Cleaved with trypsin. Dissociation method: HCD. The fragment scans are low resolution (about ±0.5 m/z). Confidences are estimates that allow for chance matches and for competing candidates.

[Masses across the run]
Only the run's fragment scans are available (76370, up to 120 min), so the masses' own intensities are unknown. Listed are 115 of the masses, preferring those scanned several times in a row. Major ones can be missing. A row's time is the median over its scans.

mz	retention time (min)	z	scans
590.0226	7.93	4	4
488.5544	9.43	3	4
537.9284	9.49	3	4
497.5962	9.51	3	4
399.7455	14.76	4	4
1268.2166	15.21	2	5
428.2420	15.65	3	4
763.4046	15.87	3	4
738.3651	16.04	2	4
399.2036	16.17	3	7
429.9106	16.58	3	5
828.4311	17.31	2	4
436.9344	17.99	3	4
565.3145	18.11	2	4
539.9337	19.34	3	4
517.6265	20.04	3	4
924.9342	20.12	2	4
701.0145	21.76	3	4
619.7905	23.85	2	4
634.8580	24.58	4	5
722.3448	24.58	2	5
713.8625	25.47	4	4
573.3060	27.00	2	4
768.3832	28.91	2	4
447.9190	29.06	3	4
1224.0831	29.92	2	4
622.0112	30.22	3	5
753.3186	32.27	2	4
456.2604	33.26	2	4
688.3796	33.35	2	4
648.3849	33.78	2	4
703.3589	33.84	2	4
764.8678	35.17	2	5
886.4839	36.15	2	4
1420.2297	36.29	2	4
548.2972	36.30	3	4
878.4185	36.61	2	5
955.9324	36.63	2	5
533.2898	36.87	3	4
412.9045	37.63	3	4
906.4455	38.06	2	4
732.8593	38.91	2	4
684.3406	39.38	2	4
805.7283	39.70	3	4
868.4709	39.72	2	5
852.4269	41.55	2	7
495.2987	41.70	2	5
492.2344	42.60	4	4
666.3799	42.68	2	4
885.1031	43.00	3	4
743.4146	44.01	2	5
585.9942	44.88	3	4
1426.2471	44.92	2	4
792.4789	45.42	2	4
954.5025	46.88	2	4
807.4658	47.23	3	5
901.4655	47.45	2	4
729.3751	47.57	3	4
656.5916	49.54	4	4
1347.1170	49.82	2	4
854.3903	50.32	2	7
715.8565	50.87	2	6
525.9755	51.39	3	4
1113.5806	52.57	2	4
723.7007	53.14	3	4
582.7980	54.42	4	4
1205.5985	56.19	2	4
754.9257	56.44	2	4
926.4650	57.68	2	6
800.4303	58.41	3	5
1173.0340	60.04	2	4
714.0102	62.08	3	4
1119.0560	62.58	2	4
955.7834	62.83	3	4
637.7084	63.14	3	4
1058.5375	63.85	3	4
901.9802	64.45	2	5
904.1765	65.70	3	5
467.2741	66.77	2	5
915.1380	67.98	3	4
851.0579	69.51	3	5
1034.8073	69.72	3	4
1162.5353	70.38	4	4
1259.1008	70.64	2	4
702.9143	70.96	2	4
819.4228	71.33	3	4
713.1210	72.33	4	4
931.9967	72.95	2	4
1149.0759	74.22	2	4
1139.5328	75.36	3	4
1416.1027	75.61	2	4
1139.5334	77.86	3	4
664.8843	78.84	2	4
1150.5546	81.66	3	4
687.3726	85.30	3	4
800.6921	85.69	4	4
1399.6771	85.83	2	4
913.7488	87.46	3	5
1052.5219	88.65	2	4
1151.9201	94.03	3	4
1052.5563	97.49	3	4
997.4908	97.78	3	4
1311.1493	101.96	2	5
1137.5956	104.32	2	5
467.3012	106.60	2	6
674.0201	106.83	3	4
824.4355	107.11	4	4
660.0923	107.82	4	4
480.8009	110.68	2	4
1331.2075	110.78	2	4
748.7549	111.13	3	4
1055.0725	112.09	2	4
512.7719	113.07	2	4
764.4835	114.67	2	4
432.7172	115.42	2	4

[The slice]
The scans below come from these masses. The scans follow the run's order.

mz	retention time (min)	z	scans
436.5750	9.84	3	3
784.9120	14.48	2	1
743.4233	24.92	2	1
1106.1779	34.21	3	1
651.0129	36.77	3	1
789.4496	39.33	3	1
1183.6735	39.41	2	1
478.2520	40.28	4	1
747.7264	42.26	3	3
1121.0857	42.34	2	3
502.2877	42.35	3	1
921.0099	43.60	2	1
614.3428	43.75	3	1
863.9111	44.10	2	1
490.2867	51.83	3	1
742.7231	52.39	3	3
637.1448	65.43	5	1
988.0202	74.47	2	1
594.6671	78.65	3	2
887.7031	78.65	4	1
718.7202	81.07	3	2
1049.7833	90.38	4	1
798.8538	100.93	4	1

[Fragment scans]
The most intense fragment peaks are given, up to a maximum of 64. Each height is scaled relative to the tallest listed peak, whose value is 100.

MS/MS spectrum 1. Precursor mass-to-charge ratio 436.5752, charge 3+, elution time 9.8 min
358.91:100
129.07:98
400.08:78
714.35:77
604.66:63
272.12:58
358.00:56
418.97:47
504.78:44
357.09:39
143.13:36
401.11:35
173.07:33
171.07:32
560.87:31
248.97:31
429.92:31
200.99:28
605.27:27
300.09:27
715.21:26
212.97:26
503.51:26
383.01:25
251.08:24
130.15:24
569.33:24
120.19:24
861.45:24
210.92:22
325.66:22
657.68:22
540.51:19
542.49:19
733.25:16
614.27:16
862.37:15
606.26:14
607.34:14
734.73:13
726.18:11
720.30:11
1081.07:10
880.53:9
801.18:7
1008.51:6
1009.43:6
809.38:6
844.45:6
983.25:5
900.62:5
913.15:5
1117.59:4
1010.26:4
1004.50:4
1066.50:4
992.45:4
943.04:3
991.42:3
Peak assignments:
400.08 → y3 +PRK
714.35 → y6 +GKE
358.00 → y6++
861.45 → y7 +F
1008.51 → y8 +F
504.78 → y8++
569.33 → y9++ +E
604.66 → y10++ +A
171.07 → b2 +VA
300.09 → b3 +E
503.51 → b9++
129.07 → y1-H2O
844.45 → y7-NH3
991.42 → y8-NH3
143.13 → a2
272.12 → a3
120.19 → imm(F)
715.21 → y6 13C
862.37 → y7 13C
Proposed peptide: VAEFFGKEPRK [99%]

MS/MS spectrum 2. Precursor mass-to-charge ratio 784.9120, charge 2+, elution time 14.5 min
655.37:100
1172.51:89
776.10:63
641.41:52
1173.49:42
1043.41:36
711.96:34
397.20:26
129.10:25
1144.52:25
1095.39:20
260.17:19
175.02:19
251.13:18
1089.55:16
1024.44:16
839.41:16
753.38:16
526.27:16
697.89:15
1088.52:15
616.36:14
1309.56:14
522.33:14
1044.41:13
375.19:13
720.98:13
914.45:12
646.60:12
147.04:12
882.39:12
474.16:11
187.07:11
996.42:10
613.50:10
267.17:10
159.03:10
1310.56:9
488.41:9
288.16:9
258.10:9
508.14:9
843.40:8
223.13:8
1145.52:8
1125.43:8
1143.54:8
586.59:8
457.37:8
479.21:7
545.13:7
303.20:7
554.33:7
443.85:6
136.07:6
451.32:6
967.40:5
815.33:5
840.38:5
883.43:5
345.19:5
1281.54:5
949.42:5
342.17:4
Peak assignments:
147.04 → y1 +K
260.17 → y2 +L
397.20 → y3 +H
526.27 → y4 +E
655.37 → y5 +E
1095.39 → y10
474.16 → b4
843.40 → b8
914.45 → b9 +A
1043.41 → b10 +E
522.33 → b10++
1172.51 → b11 +E
1309.56 → b12 +H
711.96 → b13++ +L
129.10 → y1-H2O
457.37 → b4-NH3
641.41 → b6-NH3
815.33 → a8
1144.52 → a11
1281.54 → a12
776.10 → precursor-H2O++
1044.41 → b10 13C
1173.49 → b11 13C
1310.56 → b12 13C
Proposed peptide: LGFRSPNAAEEHLK [99%]

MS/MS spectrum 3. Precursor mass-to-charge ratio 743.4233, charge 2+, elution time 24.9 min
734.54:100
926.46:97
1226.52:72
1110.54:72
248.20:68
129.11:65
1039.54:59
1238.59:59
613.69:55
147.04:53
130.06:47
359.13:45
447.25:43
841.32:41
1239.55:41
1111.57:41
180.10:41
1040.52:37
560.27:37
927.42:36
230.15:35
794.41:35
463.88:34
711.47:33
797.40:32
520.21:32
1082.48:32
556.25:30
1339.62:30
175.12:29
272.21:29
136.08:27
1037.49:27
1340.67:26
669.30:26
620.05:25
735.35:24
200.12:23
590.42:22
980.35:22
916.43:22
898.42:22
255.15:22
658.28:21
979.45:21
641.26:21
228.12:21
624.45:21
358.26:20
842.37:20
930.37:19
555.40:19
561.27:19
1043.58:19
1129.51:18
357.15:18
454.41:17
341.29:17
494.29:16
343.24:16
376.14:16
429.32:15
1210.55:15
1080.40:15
Peak assignments:
147.04 → y1 +K
248.20 → y2 +T
376.14 → y3 +Q
447.25 → y4 +A
560.27 → y5 +I
930.37 → y8 +LQE
1129.51 → y10 +AQ
357.15 → b3 +ISR
556.25 → b5 +AQ
669.30 → b6 +L
797.40 → b7 +Q
926.46 → b8 +E
463.88 → b8++
1039.54 → b9 +I
520.21 → b9++
1110.54 → b10 +A
1238.59 → b11 +Q
1339.62 → b12 +T
129.11 → y1-H2O
898.42 → a8
734.54 → precursor-H2O++
927.42 → b8 13C
1040.52 → b9 13C
1111.57 → b10 13C
1239.55 → b11 13C
1340.67 → b12 13C
Proposed peptide: ISRAQLQEIAQTK [99%]

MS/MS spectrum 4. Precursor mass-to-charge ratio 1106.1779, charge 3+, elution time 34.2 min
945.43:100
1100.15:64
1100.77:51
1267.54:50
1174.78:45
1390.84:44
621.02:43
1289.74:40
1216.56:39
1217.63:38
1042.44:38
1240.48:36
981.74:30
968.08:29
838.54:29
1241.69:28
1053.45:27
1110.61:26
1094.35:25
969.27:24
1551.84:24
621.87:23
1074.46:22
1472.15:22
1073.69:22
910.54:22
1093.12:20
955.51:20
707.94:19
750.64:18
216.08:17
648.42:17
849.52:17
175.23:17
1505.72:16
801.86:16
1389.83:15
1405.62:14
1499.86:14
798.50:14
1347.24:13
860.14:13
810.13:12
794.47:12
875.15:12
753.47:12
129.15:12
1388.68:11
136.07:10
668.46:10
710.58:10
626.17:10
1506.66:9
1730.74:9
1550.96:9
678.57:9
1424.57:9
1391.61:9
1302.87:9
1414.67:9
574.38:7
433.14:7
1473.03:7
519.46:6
Peak assignments:
175.23 → y1 +R
574.38 → y10++
1053.45 → y20++
1110.61 → y21++ +N
1174.78 → y22++ +E
1289.74 → y24++ +TK
860.14 → y24+++
1347.24 → y25++ +D
1390.84 → y26++ +S
1472.15 → y27++ +Y
216.08 → b2 +SQ
519.46 → b5-H2O
1240.48 → a12
1100.15 → precursor-H2O+++
136.07 → imm(Y)
Proposed peptide: SQGTYSDTKENGIN[Deamidated]GELTSADRETAEEVSAR [65%]; alternatively SQGTYSDTKEN[Deamidated]GINGELTSADRETAEEVSAR [10%]
The peaks do not settle the modification site.

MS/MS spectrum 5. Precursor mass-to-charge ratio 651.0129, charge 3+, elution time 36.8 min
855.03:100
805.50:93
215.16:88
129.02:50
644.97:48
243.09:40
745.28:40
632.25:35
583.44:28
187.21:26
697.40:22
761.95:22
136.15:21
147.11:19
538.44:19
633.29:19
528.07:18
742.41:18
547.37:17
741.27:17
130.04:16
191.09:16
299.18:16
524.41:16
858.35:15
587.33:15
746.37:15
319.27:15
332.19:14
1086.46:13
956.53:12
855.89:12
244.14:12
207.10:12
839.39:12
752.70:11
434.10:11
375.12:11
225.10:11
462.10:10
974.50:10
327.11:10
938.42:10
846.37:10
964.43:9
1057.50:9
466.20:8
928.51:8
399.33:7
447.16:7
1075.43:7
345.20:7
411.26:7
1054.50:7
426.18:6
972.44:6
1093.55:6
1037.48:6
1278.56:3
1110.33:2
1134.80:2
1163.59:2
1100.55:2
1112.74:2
Peak assignments:
147.11 → y1 +K
332.19 → y3 +NA
447.16 → y4 +D
632.25 → y6 +GQ
745.28 → y7 +I
583.44 → y10++ +K[Acetyl]HI
697.40 → y12++ +LD
761.95 → y13++ +E
805.50 → y14++ +S
855.03 → y15++ +V
243.09 → b2 +EI
956.53 → b8
1093.55 → b9 +H
547.37 → b9++
129.02 → y1-H2O
225.10 → b2-H2O
411.26 → b4-H2O
938.42 → b8-H2O
1075.43 → b9-H2O
538.44 → b9-H2O++
215.16 → a2
858.35 → y8 or b15-H2O++
644.97 → precursor-H2O+++
633.29 → y6 13C
746.37 → y7 13C
Proposed peptide: EIVSELDK[Acetyl]HIIGQDNAK [75%]

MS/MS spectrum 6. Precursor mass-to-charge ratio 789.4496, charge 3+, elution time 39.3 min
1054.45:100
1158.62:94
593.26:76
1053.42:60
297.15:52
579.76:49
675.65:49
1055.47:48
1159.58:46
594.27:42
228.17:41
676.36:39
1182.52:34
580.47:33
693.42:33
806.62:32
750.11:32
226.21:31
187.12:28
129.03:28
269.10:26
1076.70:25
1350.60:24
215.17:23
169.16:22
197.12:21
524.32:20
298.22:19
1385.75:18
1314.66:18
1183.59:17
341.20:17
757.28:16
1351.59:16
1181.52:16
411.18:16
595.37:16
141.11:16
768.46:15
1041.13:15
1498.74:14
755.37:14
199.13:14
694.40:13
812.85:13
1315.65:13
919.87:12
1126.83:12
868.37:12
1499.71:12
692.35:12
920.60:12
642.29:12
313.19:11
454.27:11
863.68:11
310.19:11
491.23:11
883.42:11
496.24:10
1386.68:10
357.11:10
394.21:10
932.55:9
Peak assignments:
932.55 → y8
1158.62 → y10 +PE
579.76 → y10++
1314.66 → y12 +GV
1385.75 → y13 +A
693.42 → y13++
1498.74 → y14 +I
750.11 → y14++
806.62 → y15++ +I
919.87 → y17++ +NL
1041.13 → y19++ +NQ
1076.70 → y20++ +A
215.17 → b2 +IT
642.29 → b6
755.37 → b7 +L
868.37 → b8 +I
129.03 → y1-H2O
197.12 → b2-H2O
187.12 → a2
1159.58 → y10 13C
1315.65 → y12 13C
1386.68 → y13 13C
1499.71 → y14 13C
Proposed peptide: ITANQNLIIAGVPESEKAKIEK [99%]

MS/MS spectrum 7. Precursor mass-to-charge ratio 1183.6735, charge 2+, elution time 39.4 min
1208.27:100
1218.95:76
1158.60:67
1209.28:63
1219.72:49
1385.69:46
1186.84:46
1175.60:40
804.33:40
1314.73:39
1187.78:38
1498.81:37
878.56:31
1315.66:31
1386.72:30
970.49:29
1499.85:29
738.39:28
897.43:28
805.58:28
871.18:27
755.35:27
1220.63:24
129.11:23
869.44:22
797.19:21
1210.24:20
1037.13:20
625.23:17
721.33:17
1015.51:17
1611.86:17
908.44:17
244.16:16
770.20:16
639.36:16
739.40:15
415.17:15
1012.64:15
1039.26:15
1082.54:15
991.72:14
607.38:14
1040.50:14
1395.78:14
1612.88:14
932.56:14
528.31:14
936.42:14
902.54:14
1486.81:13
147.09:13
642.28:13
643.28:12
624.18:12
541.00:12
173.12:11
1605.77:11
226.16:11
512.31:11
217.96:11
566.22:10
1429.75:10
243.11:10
The same neutral mass as scan 6, in a different charge state and at about the same time. Shared peaks include that scan's b6, b7, y8, y10, y12, y13 and y14.
Peak assignments:
147.09 → y1 +K
932.56 → y8
1158.60 → y10 +PE
1314.73 → y12 +GV
1385.69 → y13 +A
1498.81 → y14 +I
1611.86 → y15 +I
528.31 → b5
642.28 → b6 +N
755.35 → b7 +L
129.11 → y1-H2O
624.18 → b6-H2O
625.23 → b6-NH3
738.39 → b7-NH3
1175.60 → precursor-NH3++
739.40 → b7-NH3 13C
1315.66 → y12 13C
1386.72 → y13 13C
1499.85 → y14 13C
1612.88 → y15 13C
Proposed peptide: ITANQNLIIAGVPESEKAKIEK [90%]

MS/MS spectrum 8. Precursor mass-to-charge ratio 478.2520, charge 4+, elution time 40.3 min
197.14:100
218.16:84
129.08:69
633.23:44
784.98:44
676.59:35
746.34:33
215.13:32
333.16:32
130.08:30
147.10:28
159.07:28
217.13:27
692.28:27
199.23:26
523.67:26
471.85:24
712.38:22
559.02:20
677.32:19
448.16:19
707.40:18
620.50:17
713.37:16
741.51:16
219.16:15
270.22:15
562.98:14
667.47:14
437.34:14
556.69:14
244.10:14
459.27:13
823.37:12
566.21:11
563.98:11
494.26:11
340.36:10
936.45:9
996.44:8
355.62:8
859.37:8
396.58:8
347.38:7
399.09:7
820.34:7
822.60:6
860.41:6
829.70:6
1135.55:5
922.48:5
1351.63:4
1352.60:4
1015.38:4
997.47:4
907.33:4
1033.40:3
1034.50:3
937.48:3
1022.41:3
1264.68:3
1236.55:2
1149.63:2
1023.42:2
Peak assignments:
147.10 → y1 +K
218.16 → y2 +A
333.16 → y3 +N[Deamidated]
448.16 → y4 +D
633.23 → y6 +GQ
746.34 → y7 +I
859.37 → y8 +I
996.44 → y9 +H
562.98 → y10++ +K
620.50 → y11++ +D
676.59 → y12++ +L
741.51 → y13++ +E
784.98 → y14++ +S
523.67 → y14+++
556.69 → y15+++ +V
129.08 → y1-H2O
215.13 → a2
997.47 → y9 13C
Proposed peptide: EIVSELDKHIIGQDN[Deamidated]AK [98%]

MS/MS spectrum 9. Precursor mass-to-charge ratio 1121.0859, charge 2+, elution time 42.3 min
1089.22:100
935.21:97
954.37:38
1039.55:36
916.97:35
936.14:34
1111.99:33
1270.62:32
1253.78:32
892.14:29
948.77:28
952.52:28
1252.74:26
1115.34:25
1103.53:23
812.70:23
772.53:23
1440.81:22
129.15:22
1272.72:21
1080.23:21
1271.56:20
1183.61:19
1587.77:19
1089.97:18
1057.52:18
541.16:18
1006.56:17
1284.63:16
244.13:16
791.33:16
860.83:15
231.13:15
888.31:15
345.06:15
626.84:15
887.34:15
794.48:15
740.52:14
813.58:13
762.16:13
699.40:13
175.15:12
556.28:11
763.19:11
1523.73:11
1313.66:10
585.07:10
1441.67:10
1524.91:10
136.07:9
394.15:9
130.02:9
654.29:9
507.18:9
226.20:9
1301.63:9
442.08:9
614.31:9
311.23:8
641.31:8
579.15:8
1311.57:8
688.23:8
Peak assignments:
556.28 → y5
1183.61 → y11
1270.62 → y12 +S
1440.81 → y14 +GL
1587.77 → y15 +M[Oxidation]
794.48 → y15++
231.13 → b2 +TE
345.06 → b3 +N
442.08 → b4 +P
541.16 → b5 +V
654.29 → b6 +I
129.15 → y1-H2O
954.37 → b9-NH3
1111.99 → precursor-H2O++
1271.56 → y12 13C
1441.67 → y14 13C
Proposed peptide: TENPVIM[Oxidation]GLSSQNGQLRGPVK [90%]

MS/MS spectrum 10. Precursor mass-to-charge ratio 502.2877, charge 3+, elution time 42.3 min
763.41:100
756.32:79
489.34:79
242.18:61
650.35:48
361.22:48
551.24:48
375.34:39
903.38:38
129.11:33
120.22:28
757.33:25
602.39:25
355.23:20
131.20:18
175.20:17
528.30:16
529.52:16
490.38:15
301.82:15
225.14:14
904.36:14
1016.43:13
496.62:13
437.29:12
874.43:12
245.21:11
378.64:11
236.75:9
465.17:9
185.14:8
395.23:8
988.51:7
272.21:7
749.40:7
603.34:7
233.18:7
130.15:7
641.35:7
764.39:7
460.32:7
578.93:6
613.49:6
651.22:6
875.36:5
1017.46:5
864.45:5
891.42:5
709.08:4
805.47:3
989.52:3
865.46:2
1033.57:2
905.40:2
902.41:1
Peak assignments:
175.20 → y1 +R
361.22 → y3 +SV
489.34 → y4 +K
245.21 → y4++
602.39 → y5 +L
301.82 → y5++
749.40 → y6 +F
375.34 → y6++
864.45 → y7 +D
528.30 → b4
641.35 → b5 +L
756.32 → b6 +D
378.64 → b6++
903.38 → b7 +F
1016.43 → b8 +L
242.18 → a2
496.62 → precursor-H2O+++
120.22 → imm(F)
490.38 → y4 13C
603.34 → y5 13C
757.33 → b6 13C
865.46 → y7 13C
904.36 → b7 13C
1017.46 → b8 13C
Proposed peptide: LREELDFLKSVR [99%]

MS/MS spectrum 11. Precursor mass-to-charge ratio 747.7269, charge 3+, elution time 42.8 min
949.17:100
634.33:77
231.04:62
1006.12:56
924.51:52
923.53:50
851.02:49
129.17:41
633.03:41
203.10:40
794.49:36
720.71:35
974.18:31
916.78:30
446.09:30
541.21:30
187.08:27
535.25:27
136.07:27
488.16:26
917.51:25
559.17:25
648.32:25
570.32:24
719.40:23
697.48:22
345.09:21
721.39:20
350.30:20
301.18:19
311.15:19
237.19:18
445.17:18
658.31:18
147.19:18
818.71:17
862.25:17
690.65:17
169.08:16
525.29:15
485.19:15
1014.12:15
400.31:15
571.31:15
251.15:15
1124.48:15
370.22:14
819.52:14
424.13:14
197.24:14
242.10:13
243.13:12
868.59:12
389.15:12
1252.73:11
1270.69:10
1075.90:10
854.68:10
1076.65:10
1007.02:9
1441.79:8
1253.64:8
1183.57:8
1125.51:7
Same neutral mass as scan 9, in a different charge state and at about the same time. The peaks in common include that scan's b2, b3, b5, y11, y12 and y15++.
Peak assignments:
147.19 → y1 +K
400.31 → y4 +GPV
854.68 → y8
1183.57 → y11 +SQN
1270.69 → y12 +S
720.71 → y14++ +GL
794.49 → y15++ +M[Oxidation]
851.02 → y16++ +I
949.17 → y18++ +PV
633.03 → y18+++
1006.12 → y19++ +N
231.04 → b2 +TE
345.09 → b3 +N
541.21 → b5 +PV
129.17 → y1-H2O
424.13 → b4-H2O
203.10 → a2
Proposed peptide: TENPVIM[Oxidation]GLSSQNGQLRGPVK [99%]

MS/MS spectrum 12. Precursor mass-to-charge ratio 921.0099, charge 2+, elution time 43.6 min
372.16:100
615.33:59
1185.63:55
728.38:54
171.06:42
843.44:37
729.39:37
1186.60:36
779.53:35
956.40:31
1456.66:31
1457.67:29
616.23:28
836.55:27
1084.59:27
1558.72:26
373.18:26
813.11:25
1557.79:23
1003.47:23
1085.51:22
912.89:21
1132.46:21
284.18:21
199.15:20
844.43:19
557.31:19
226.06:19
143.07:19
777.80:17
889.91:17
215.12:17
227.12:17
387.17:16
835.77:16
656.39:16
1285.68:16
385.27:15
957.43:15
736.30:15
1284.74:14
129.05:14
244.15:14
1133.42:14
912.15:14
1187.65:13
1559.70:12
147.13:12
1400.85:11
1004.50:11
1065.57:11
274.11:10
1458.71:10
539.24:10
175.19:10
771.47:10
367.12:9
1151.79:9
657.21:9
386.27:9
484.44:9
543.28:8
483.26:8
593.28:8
Peak assignments:
147.13 → y1 +K
615.33 → y5
728.38 → y6 +L
843.44 → y7 +D
956.40 → y8 +I
1084.59 → y9 +Q
1185.63 → y10 +T
593.28 → y10++
1284.74 → y11 +V
1456.66 → y13 +GD
1557.79 → y14 +T
779.53 → y14++
171.06 → b2 +AV
284.18 → b3 +I
385.27 → b4 +T
557.31 → b6 +GD
656.39 → b7 +V
129.05 → y1-H2O
367.12 → b4-H2O
539.24 → b6-H2O
143.07 → a2
912.15 → precursor-H2O++
616.23 → y5 13C
657.21 → b7 13C
844.43 → y7 13C
957.43 → y8 13C
1085.51 → y9 13C
1186.60 → y10 13C
1457.67 → y13 13C
1558.72 → y14 13C
Proposed peptide: AVITGDVTQIDLPRNTK [99%]

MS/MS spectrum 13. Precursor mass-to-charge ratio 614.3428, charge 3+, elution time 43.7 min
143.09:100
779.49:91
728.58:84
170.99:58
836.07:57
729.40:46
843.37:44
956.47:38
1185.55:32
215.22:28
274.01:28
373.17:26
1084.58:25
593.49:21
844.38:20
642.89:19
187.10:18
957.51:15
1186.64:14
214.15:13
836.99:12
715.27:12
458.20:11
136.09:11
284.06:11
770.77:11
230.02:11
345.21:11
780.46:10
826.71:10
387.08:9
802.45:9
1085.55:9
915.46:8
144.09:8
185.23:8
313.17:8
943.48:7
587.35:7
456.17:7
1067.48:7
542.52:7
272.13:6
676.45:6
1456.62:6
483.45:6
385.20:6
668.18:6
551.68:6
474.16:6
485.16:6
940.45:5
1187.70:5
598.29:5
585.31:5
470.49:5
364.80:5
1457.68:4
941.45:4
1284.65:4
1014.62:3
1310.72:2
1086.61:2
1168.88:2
Same neutral mass as scan 12, in a different charge state and at about the same time. Shared peaks include scan 12's y7, y8, y9, y10, y10++, y11, y13 and y14++.
Peak assignments:
364.80 → y6++
843.37 → y7 +D
956.47 → y8 +I
1084.58 → y9 +Q
1185.55 → y10 +T
593.49 → y10++
1284.65 → y11 +V
642.89 → y11++
1456.62 → y13 +GD
779.49 → y14++ +T
836.07 → y15++ +I
170.99 → b2 +AV
284.06 → b3 +I
385.20 → b4 +T
230.02 → y2-H2O
598.29 → y5-NH3
1067.48 → y9-NH3
143.09 → a2
728.58 → y13++ or y6
770.77 → y14-NH3++ or y14-H2O++
844.38 → y7 13C
957.51 → y8 13C
1085.55 → y9 13C
1186.64 → y10 13C
1457.68 → y13 13C
Proposed peptide: AVITGDVTQIDLPRNTK [99%]

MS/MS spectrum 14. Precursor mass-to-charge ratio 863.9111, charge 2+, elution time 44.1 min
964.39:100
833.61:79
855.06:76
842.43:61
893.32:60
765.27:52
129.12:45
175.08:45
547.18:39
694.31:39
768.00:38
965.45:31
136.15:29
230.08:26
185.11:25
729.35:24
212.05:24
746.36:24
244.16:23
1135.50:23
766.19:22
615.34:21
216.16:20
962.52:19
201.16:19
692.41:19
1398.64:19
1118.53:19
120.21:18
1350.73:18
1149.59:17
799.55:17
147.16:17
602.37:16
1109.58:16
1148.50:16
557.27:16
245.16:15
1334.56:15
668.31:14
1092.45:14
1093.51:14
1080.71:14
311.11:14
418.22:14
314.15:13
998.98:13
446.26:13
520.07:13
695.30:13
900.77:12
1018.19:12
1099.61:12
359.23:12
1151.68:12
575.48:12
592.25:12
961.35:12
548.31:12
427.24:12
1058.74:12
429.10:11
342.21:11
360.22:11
Peak assignments:
175.08 → y1 +R
418.22 → y3 +QD
547.18 → y4 +E
694.31 → y5 +F
765.27 → y6 +A
893.32 → y7 +Q
964.39 → y8 +A
1135.50 → y9 +K[Carbamyl]
1350.73 → y11 +SQ
230.08 → b2 +QT
592.25 → b5 +FSQ
962.52 → b8 +K[Carbamyl]AQ
1118.53 → y9-NH3
212.05 → b2-H2O
359.23 → b3-H2O
446.26 → b4-H2O
746.36 → b6-NH3
855.06 → precursor-H2O++
548.31 → y4 13C
695.30 → y5 13C
766.19 → y6 13C
965.45 → y8 13C
Proposed peptide: QTFSQK[Carbamyl]AQAFEQDR [90%]

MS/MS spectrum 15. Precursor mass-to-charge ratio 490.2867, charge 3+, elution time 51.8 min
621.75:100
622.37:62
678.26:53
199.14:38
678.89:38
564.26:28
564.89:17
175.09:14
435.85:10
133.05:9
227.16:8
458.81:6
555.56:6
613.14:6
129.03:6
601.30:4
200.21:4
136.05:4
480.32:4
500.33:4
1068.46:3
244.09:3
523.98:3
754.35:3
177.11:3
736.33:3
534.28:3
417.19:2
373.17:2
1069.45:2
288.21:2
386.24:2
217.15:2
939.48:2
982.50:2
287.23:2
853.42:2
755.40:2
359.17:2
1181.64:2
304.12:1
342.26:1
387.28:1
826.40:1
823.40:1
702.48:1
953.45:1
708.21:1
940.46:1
Peak assignments: -
Proposed peptide: no reliable match

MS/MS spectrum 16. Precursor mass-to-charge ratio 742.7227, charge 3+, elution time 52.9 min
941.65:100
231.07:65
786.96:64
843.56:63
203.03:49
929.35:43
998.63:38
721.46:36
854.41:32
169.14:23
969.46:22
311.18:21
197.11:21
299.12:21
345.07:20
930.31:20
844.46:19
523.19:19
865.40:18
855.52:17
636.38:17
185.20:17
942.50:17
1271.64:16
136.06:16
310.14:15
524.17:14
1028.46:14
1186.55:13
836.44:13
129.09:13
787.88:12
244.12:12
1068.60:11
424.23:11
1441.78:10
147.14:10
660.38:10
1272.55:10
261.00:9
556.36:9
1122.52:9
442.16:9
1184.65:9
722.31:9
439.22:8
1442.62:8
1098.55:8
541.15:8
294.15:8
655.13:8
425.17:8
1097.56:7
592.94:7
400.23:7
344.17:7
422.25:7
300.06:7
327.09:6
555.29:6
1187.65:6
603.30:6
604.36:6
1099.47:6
Relative to scan 9, this peptide measures about 15.01 Da lighter. Recurring here: scan 9's b2, b3, b4, b5 and y5. Shifted by that mass, divided by the ion's charge: that scan's y15++ to 786.96.
Peak assignments:
147.14 → y1 +K
400.23 → y4 +GPV
556.36 → y5 +R
854.41 → y8 +GQL
969.46 → y9 +N[Deamidated]
1097.56 → y10 +Q
1184.65 → y11 +S
592.94 → y11++
1271.64 → y12 +S
636.38 → y12++
1441.78 → y14 +GL
721.46 → y14++
786.96 → y15++ +M
843.56 → y16++ +I
941.65 → y18++ +PV
998.63 → y19++ +N
231.07 → b2 +TE
345.07 → b3 +N
442.16 → b4 +P
541.15 → b5 +V
129.09 → y1-H2O
327.09 → b3-H2O
523.19 → b5-H2O
203.03 → a2
855.52 → y8 13C
1272.55 → y12 13C
1442.62 → y14 13C
Proposed peptide: TENPVIMGLSSQN[Deamidated]GQLRGPVK [90%]; alternatively TENPVIMGLSSQNGQ[Deamidated]LRGPVK [10%]
The peaks do not settle the modification site.

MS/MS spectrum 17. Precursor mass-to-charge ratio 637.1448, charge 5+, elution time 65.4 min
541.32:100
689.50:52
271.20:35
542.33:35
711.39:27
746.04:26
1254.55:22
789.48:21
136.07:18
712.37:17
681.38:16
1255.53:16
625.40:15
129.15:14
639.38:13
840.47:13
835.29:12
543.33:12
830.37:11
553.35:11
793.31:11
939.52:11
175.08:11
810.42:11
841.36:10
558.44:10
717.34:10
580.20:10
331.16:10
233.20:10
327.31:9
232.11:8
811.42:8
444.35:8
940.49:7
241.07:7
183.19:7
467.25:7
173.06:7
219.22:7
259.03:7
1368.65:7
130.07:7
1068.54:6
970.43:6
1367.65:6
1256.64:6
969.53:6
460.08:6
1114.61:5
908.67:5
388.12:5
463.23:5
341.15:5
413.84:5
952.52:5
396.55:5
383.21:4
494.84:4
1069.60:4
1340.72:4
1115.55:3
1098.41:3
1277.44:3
Peak assignments:
175.08 → y1 +R
467.25 → y3 +YE
580.20 → y4 +L
717.34 → y5 +H
830.37 → y6 +L
1114.61 → y9 +GNI
639.38 → y10++ +Y
789.48 → y13++ +GDQ
908.67 → b7
625.40 → b10++ +IEV
689.50 → b11++ +Q
746.04 → b12++ +I
952.52 → b16++
233.20 → a2
136.07 → imm(Y)
1115.55 → y9 13C
Proposed peptide: FIEKPRHIEVQILGDQYGNILHLYER selected as M+1 [98%]

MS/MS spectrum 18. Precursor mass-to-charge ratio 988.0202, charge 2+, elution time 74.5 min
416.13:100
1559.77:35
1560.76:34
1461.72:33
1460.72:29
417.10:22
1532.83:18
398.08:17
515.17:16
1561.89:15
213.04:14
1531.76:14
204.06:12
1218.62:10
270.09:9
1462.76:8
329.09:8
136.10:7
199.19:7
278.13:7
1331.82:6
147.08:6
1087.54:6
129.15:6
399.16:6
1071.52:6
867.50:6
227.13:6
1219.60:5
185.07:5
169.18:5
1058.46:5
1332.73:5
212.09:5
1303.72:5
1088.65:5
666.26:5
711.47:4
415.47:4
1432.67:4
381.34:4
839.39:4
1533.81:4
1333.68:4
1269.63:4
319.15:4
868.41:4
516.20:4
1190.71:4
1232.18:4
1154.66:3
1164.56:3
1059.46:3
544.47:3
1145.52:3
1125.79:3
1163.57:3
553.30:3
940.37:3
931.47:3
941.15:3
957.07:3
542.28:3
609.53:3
Peak assignments:
147.08 → y1 +Q
204.06 → y2 +G
319.15 → y3 +D
416.13 → y4 +P
515.17 → y5 +V
931.47 → y17++
227.13 → b2 +LI
711.47 → b6
867.50 → b8 +GV
1087.54 → b10 +GY
1218.62 → b11 +M
1331.82 → b12 +L
1460.72 → b13 +E
1559.77 → b14 +V
398.08 → y4-H2O
199.19 → a2
1190.71 → a11
1303.72 → a12
1531.76 → a14
136.10 → imm(Y)
417.10 → y4 13C
516.20 → y5 13C
868.41 → b8 13C
1088.65 → b10 13C
1219.60 → b11 13C
1332.73 → b12 13C
1461.72 → b13 13C
1560.76 → b14 13C
Proposed peptide: LIQTVRGVGYMLEVPDGQ [99%]

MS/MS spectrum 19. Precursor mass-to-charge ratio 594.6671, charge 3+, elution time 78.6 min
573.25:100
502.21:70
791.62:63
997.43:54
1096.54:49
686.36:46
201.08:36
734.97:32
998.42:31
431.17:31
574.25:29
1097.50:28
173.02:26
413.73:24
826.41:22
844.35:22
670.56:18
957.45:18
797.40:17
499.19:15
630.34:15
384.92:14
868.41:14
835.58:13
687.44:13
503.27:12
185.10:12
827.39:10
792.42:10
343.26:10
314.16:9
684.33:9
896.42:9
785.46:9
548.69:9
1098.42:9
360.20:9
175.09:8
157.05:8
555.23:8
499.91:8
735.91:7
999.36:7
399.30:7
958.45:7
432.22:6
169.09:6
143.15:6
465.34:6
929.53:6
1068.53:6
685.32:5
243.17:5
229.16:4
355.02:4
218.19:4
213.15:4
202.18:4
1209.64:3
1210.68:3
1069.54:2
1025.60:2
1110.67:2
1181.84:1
Peak assignments: -
Proposed peptide: unknown

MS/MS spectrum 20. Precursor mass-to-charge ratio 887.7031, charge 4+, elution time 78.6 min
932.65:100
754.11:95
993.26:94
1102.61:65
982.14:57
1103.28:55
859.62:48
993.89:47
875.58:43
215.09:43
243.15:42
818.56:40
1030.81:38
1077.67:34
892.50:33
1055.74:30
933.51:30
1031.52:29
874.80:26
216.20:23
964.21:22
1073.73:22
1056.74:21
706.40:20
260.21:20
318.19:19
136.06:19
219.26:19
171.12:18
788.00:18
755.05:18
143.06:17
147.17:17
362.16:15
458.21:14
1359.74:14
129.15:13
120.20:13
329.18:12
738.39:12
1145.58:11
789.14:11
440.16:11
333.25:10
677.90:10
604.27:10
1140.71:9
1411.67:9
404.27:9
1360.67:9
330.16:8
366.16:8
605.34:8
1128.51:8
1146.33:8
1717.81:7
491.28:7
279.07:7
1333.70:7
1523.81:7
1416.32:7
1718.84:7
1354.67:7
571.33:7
Peak assignments:
147.17 → y1 +K
260.21 → y2 +I
892.50 → y9
1128.51 → y11 +HV
1354.67 → y13 +PE
677.90 → y13++
1411.67 → y14 +G
706.40 → y14++
788.00 → y15++ +Y
964.21 → y27+++
993.26 → y28+++ +S
1073.73 → y30+++ +QI
1102.61 → y31+++ +S
1717.81 → y32++ +E
243.15 → b2 +LE
458.21 → b4 +SQ
571.33 → b5 +I
874.80 → b16++
129.15 → y1-H2O
440.16 → b4-H2O
215.09 → a2
136.06 → imm(Y)
Proposed peptide: LESQISTLYGGRLAEEIIYGPEHVSTGASNDIK [90%]

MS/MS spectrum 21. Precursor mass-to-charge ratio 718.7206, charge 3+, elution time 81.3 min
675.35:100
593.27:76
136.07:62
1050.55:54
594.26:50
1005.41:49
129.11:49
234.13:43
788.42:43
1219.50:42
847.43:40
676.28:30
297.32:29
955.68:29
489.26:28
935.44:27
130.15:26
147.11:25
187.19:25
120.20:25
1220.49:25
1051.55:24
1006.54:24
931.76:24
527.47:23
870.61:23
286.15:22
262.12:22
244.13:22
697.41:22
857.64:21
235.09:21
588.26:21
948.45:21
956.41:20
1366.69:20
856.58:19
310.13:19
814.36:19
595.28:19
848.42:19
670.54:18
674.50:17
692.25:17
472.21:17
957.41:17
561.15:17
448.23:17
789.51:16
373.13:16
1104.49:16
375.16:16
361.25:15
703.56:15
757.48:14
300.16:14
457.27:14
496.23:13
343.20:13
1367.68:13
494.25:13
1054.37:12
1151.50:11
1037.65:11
Peak assignments:
147.11 → y1 +K
361.25 → y3 +LT
489.26 → y5 +GA
588.26 → y6 +V
675.35 → y7 +S
788.42 → y8 +I
935.44 → y9 +F
1050.55 → y10 +D
847.43 → b7
948.45 → b8 +T
1005.41 → b9 +G
1104.49 → b10 +V
1219.50 → b11 +D
1366.69 → b12 +F
129.11 → y1-H2O
187.19 → a2
343.20 → a3 or y3-H2O
472.21 → y5-NH3 or a4
676.28 → y7 13C
789.51 → y8 13C
848.42 → b7 13C
1006.54 → b9 13C
1051.55 → y10 13C
1220.49 → b11 13C
1367.68 → b12 13C
Proposed peptide: TLREFAETGVDFISVGALTK [99%]

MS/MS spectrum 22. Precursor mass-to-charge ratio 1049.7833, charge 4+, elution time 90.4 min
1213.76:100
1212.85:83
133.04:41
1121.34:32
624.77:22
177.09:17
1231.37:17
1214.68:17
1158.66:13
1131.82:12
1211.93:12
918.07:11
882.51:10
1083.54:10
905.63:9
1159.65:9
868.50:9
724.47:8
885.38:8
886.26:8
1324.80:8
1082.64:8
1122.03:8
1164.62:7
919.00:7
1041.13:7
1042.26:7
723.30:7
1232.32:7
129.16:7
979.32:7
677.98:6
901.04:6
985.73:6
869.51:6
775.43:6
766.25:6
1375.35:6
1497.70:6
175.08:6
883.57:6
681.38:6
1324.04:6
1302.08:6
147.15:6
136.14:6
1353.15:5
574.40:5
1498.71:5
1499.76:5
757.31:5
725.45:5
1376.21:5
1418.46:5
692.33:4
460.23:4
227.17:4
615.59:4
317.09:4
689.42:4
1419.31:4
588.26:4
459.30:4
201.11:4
Peak assignments:
147.15 → y1 +K
574.40 → y5
885.38 → y8 +VLV
901.04 → y18++
1121.34 → y22++
1231.37 → y24++ +GY
1418.46 → y28++
1212.85 → y35+++
201.11 → b2 +IS
905.63 → b8
624.77 → b11++ +LTE
681.38 → b12++ +L
775.43 → b14++ +ST
1083.54 → b20++
868.50 → b16++ or y8-NH3
136.14 → imm(Y)
Proposed peptide: ISEETHHALTELSTN[Deamidated]AGYPITETLSGSGDLGQVLVDAIKK [75%]

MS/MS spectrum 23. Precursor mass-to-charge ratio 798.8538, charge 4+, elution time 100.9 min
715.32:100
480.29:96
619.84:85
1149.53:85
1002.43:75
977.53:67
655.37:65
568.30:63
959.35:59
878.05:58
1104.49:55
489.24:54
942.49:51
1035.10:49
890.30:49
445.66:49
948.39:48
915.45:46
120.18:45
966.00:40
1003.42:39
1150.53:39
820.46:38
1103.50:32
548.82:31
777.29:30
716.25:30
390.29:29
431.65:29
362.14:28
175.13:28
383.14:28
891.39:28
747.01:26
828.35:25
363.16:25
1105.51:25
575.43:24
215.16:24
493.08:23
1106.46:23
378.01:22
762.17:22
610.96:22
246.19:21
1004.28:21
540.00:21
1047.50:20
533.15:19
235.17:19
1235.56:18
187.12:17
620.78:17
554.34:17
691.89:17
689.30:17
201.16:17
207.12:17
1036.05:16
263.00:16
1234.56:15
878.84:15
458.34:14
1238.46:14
Peak assignments:
175.13 → y1 +R
246.19 → y2 +A
383.14 → y3 +H
568.30 → y5 +GQ
715.32 → y6 +F
828.35 → y7 +I
915.45 → y8 +S
458.34 → y8++
1002.43 → y9 +S
1149.53 → y10 +F
575.43 → y10++
689.30 → y12++ +DI
747.01 → y13++ +D
820.46 → y14++ +F
878.05 → y15++ +D
942.49 → y16++ +E
1035.10 → y18++ +NA
533.15 → b4
762.17 → b7 +GDG
890.30 → b8 +Q
445.66 → b8++
489.24 → b9++ +S
1238.46 → b11 +FN
619.84 → b11++
655.37 → b12++ +A
777.29 → b14++ +ED
966.00 → b17++ +FDD
1235.56 → y22-H2O++
959.35 → b9-H2O
120.18 → imm(F)
716.25 → y6 13C
891.39 → b8 13C
1003.42 → y9 13C
1150.53 → y10 13C
Proposed peptide: [Gln->pyro-Glu]-QFHHGDGQSFNAEDFDDIFSSIFGQHAR [99%]

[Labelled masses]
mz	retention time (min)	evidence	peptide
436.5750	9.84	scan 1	VAEFFGKEPRK
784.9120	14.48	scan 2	LGFRSPNAAEEHLK
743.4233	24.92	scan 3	ISRAQLQEIAQTK
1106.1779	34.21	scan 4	SQGTYSDTKENGIN[Deamidated]GELTSADRETAEEVSAR (uncertain)
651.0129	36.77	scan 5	EIVSELDK[Acetyl]HIIGQDNAK (uncertain)
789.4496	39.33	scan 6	ITANQNLIIAGVPESEKAKIEK
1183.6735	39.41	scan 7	ITANQNLIIAGVPESEKAKIEK
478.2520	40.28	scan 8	EIVSELDKHIIGQDN[Deamidated]AK
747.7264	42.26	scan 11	TENPVIM[Oxidation]GLSSQNGQLRGPVK
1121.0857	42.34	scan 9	TENPVIM[Oxidation]GLSSQNGQLRGPVK
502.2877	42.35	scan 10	LREELDFLKSVR
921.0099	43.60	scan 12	AVITGDVTQIDLPRNTK
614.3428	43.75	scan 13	AVITGDVTQIDLPRNTK
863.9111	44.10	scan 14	QTFSQK[Carbamyl]AQAFEQDR
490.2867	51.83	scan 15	unassigned
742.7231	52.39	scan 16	TENPVIMGLSSQN[Deamidated]GQLRGPVK (site uncertain)
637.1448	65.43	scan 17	FIEKPRHIEVQILGDQYGNILHLYER selected as M+1
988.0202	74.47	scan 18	LIQTVRGVGYMLEVPDGQ
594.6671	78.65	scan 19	unassigned
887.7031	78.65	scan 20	LESQISTLYGGRLAEEIIYGPEHVSTGASNDIK
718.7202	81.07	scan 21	TLREFAETGVDFISVGALTK
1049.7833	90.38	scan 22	ISEETHHALTELSTN[Deamidated]AGYPITETLSGSGDLGQVLVDAIKK (uncertain)
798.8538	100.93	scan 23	[Gln->pyro-Glu]-QFHHGDGQSFNAEDFDDIFSSIFGQHAR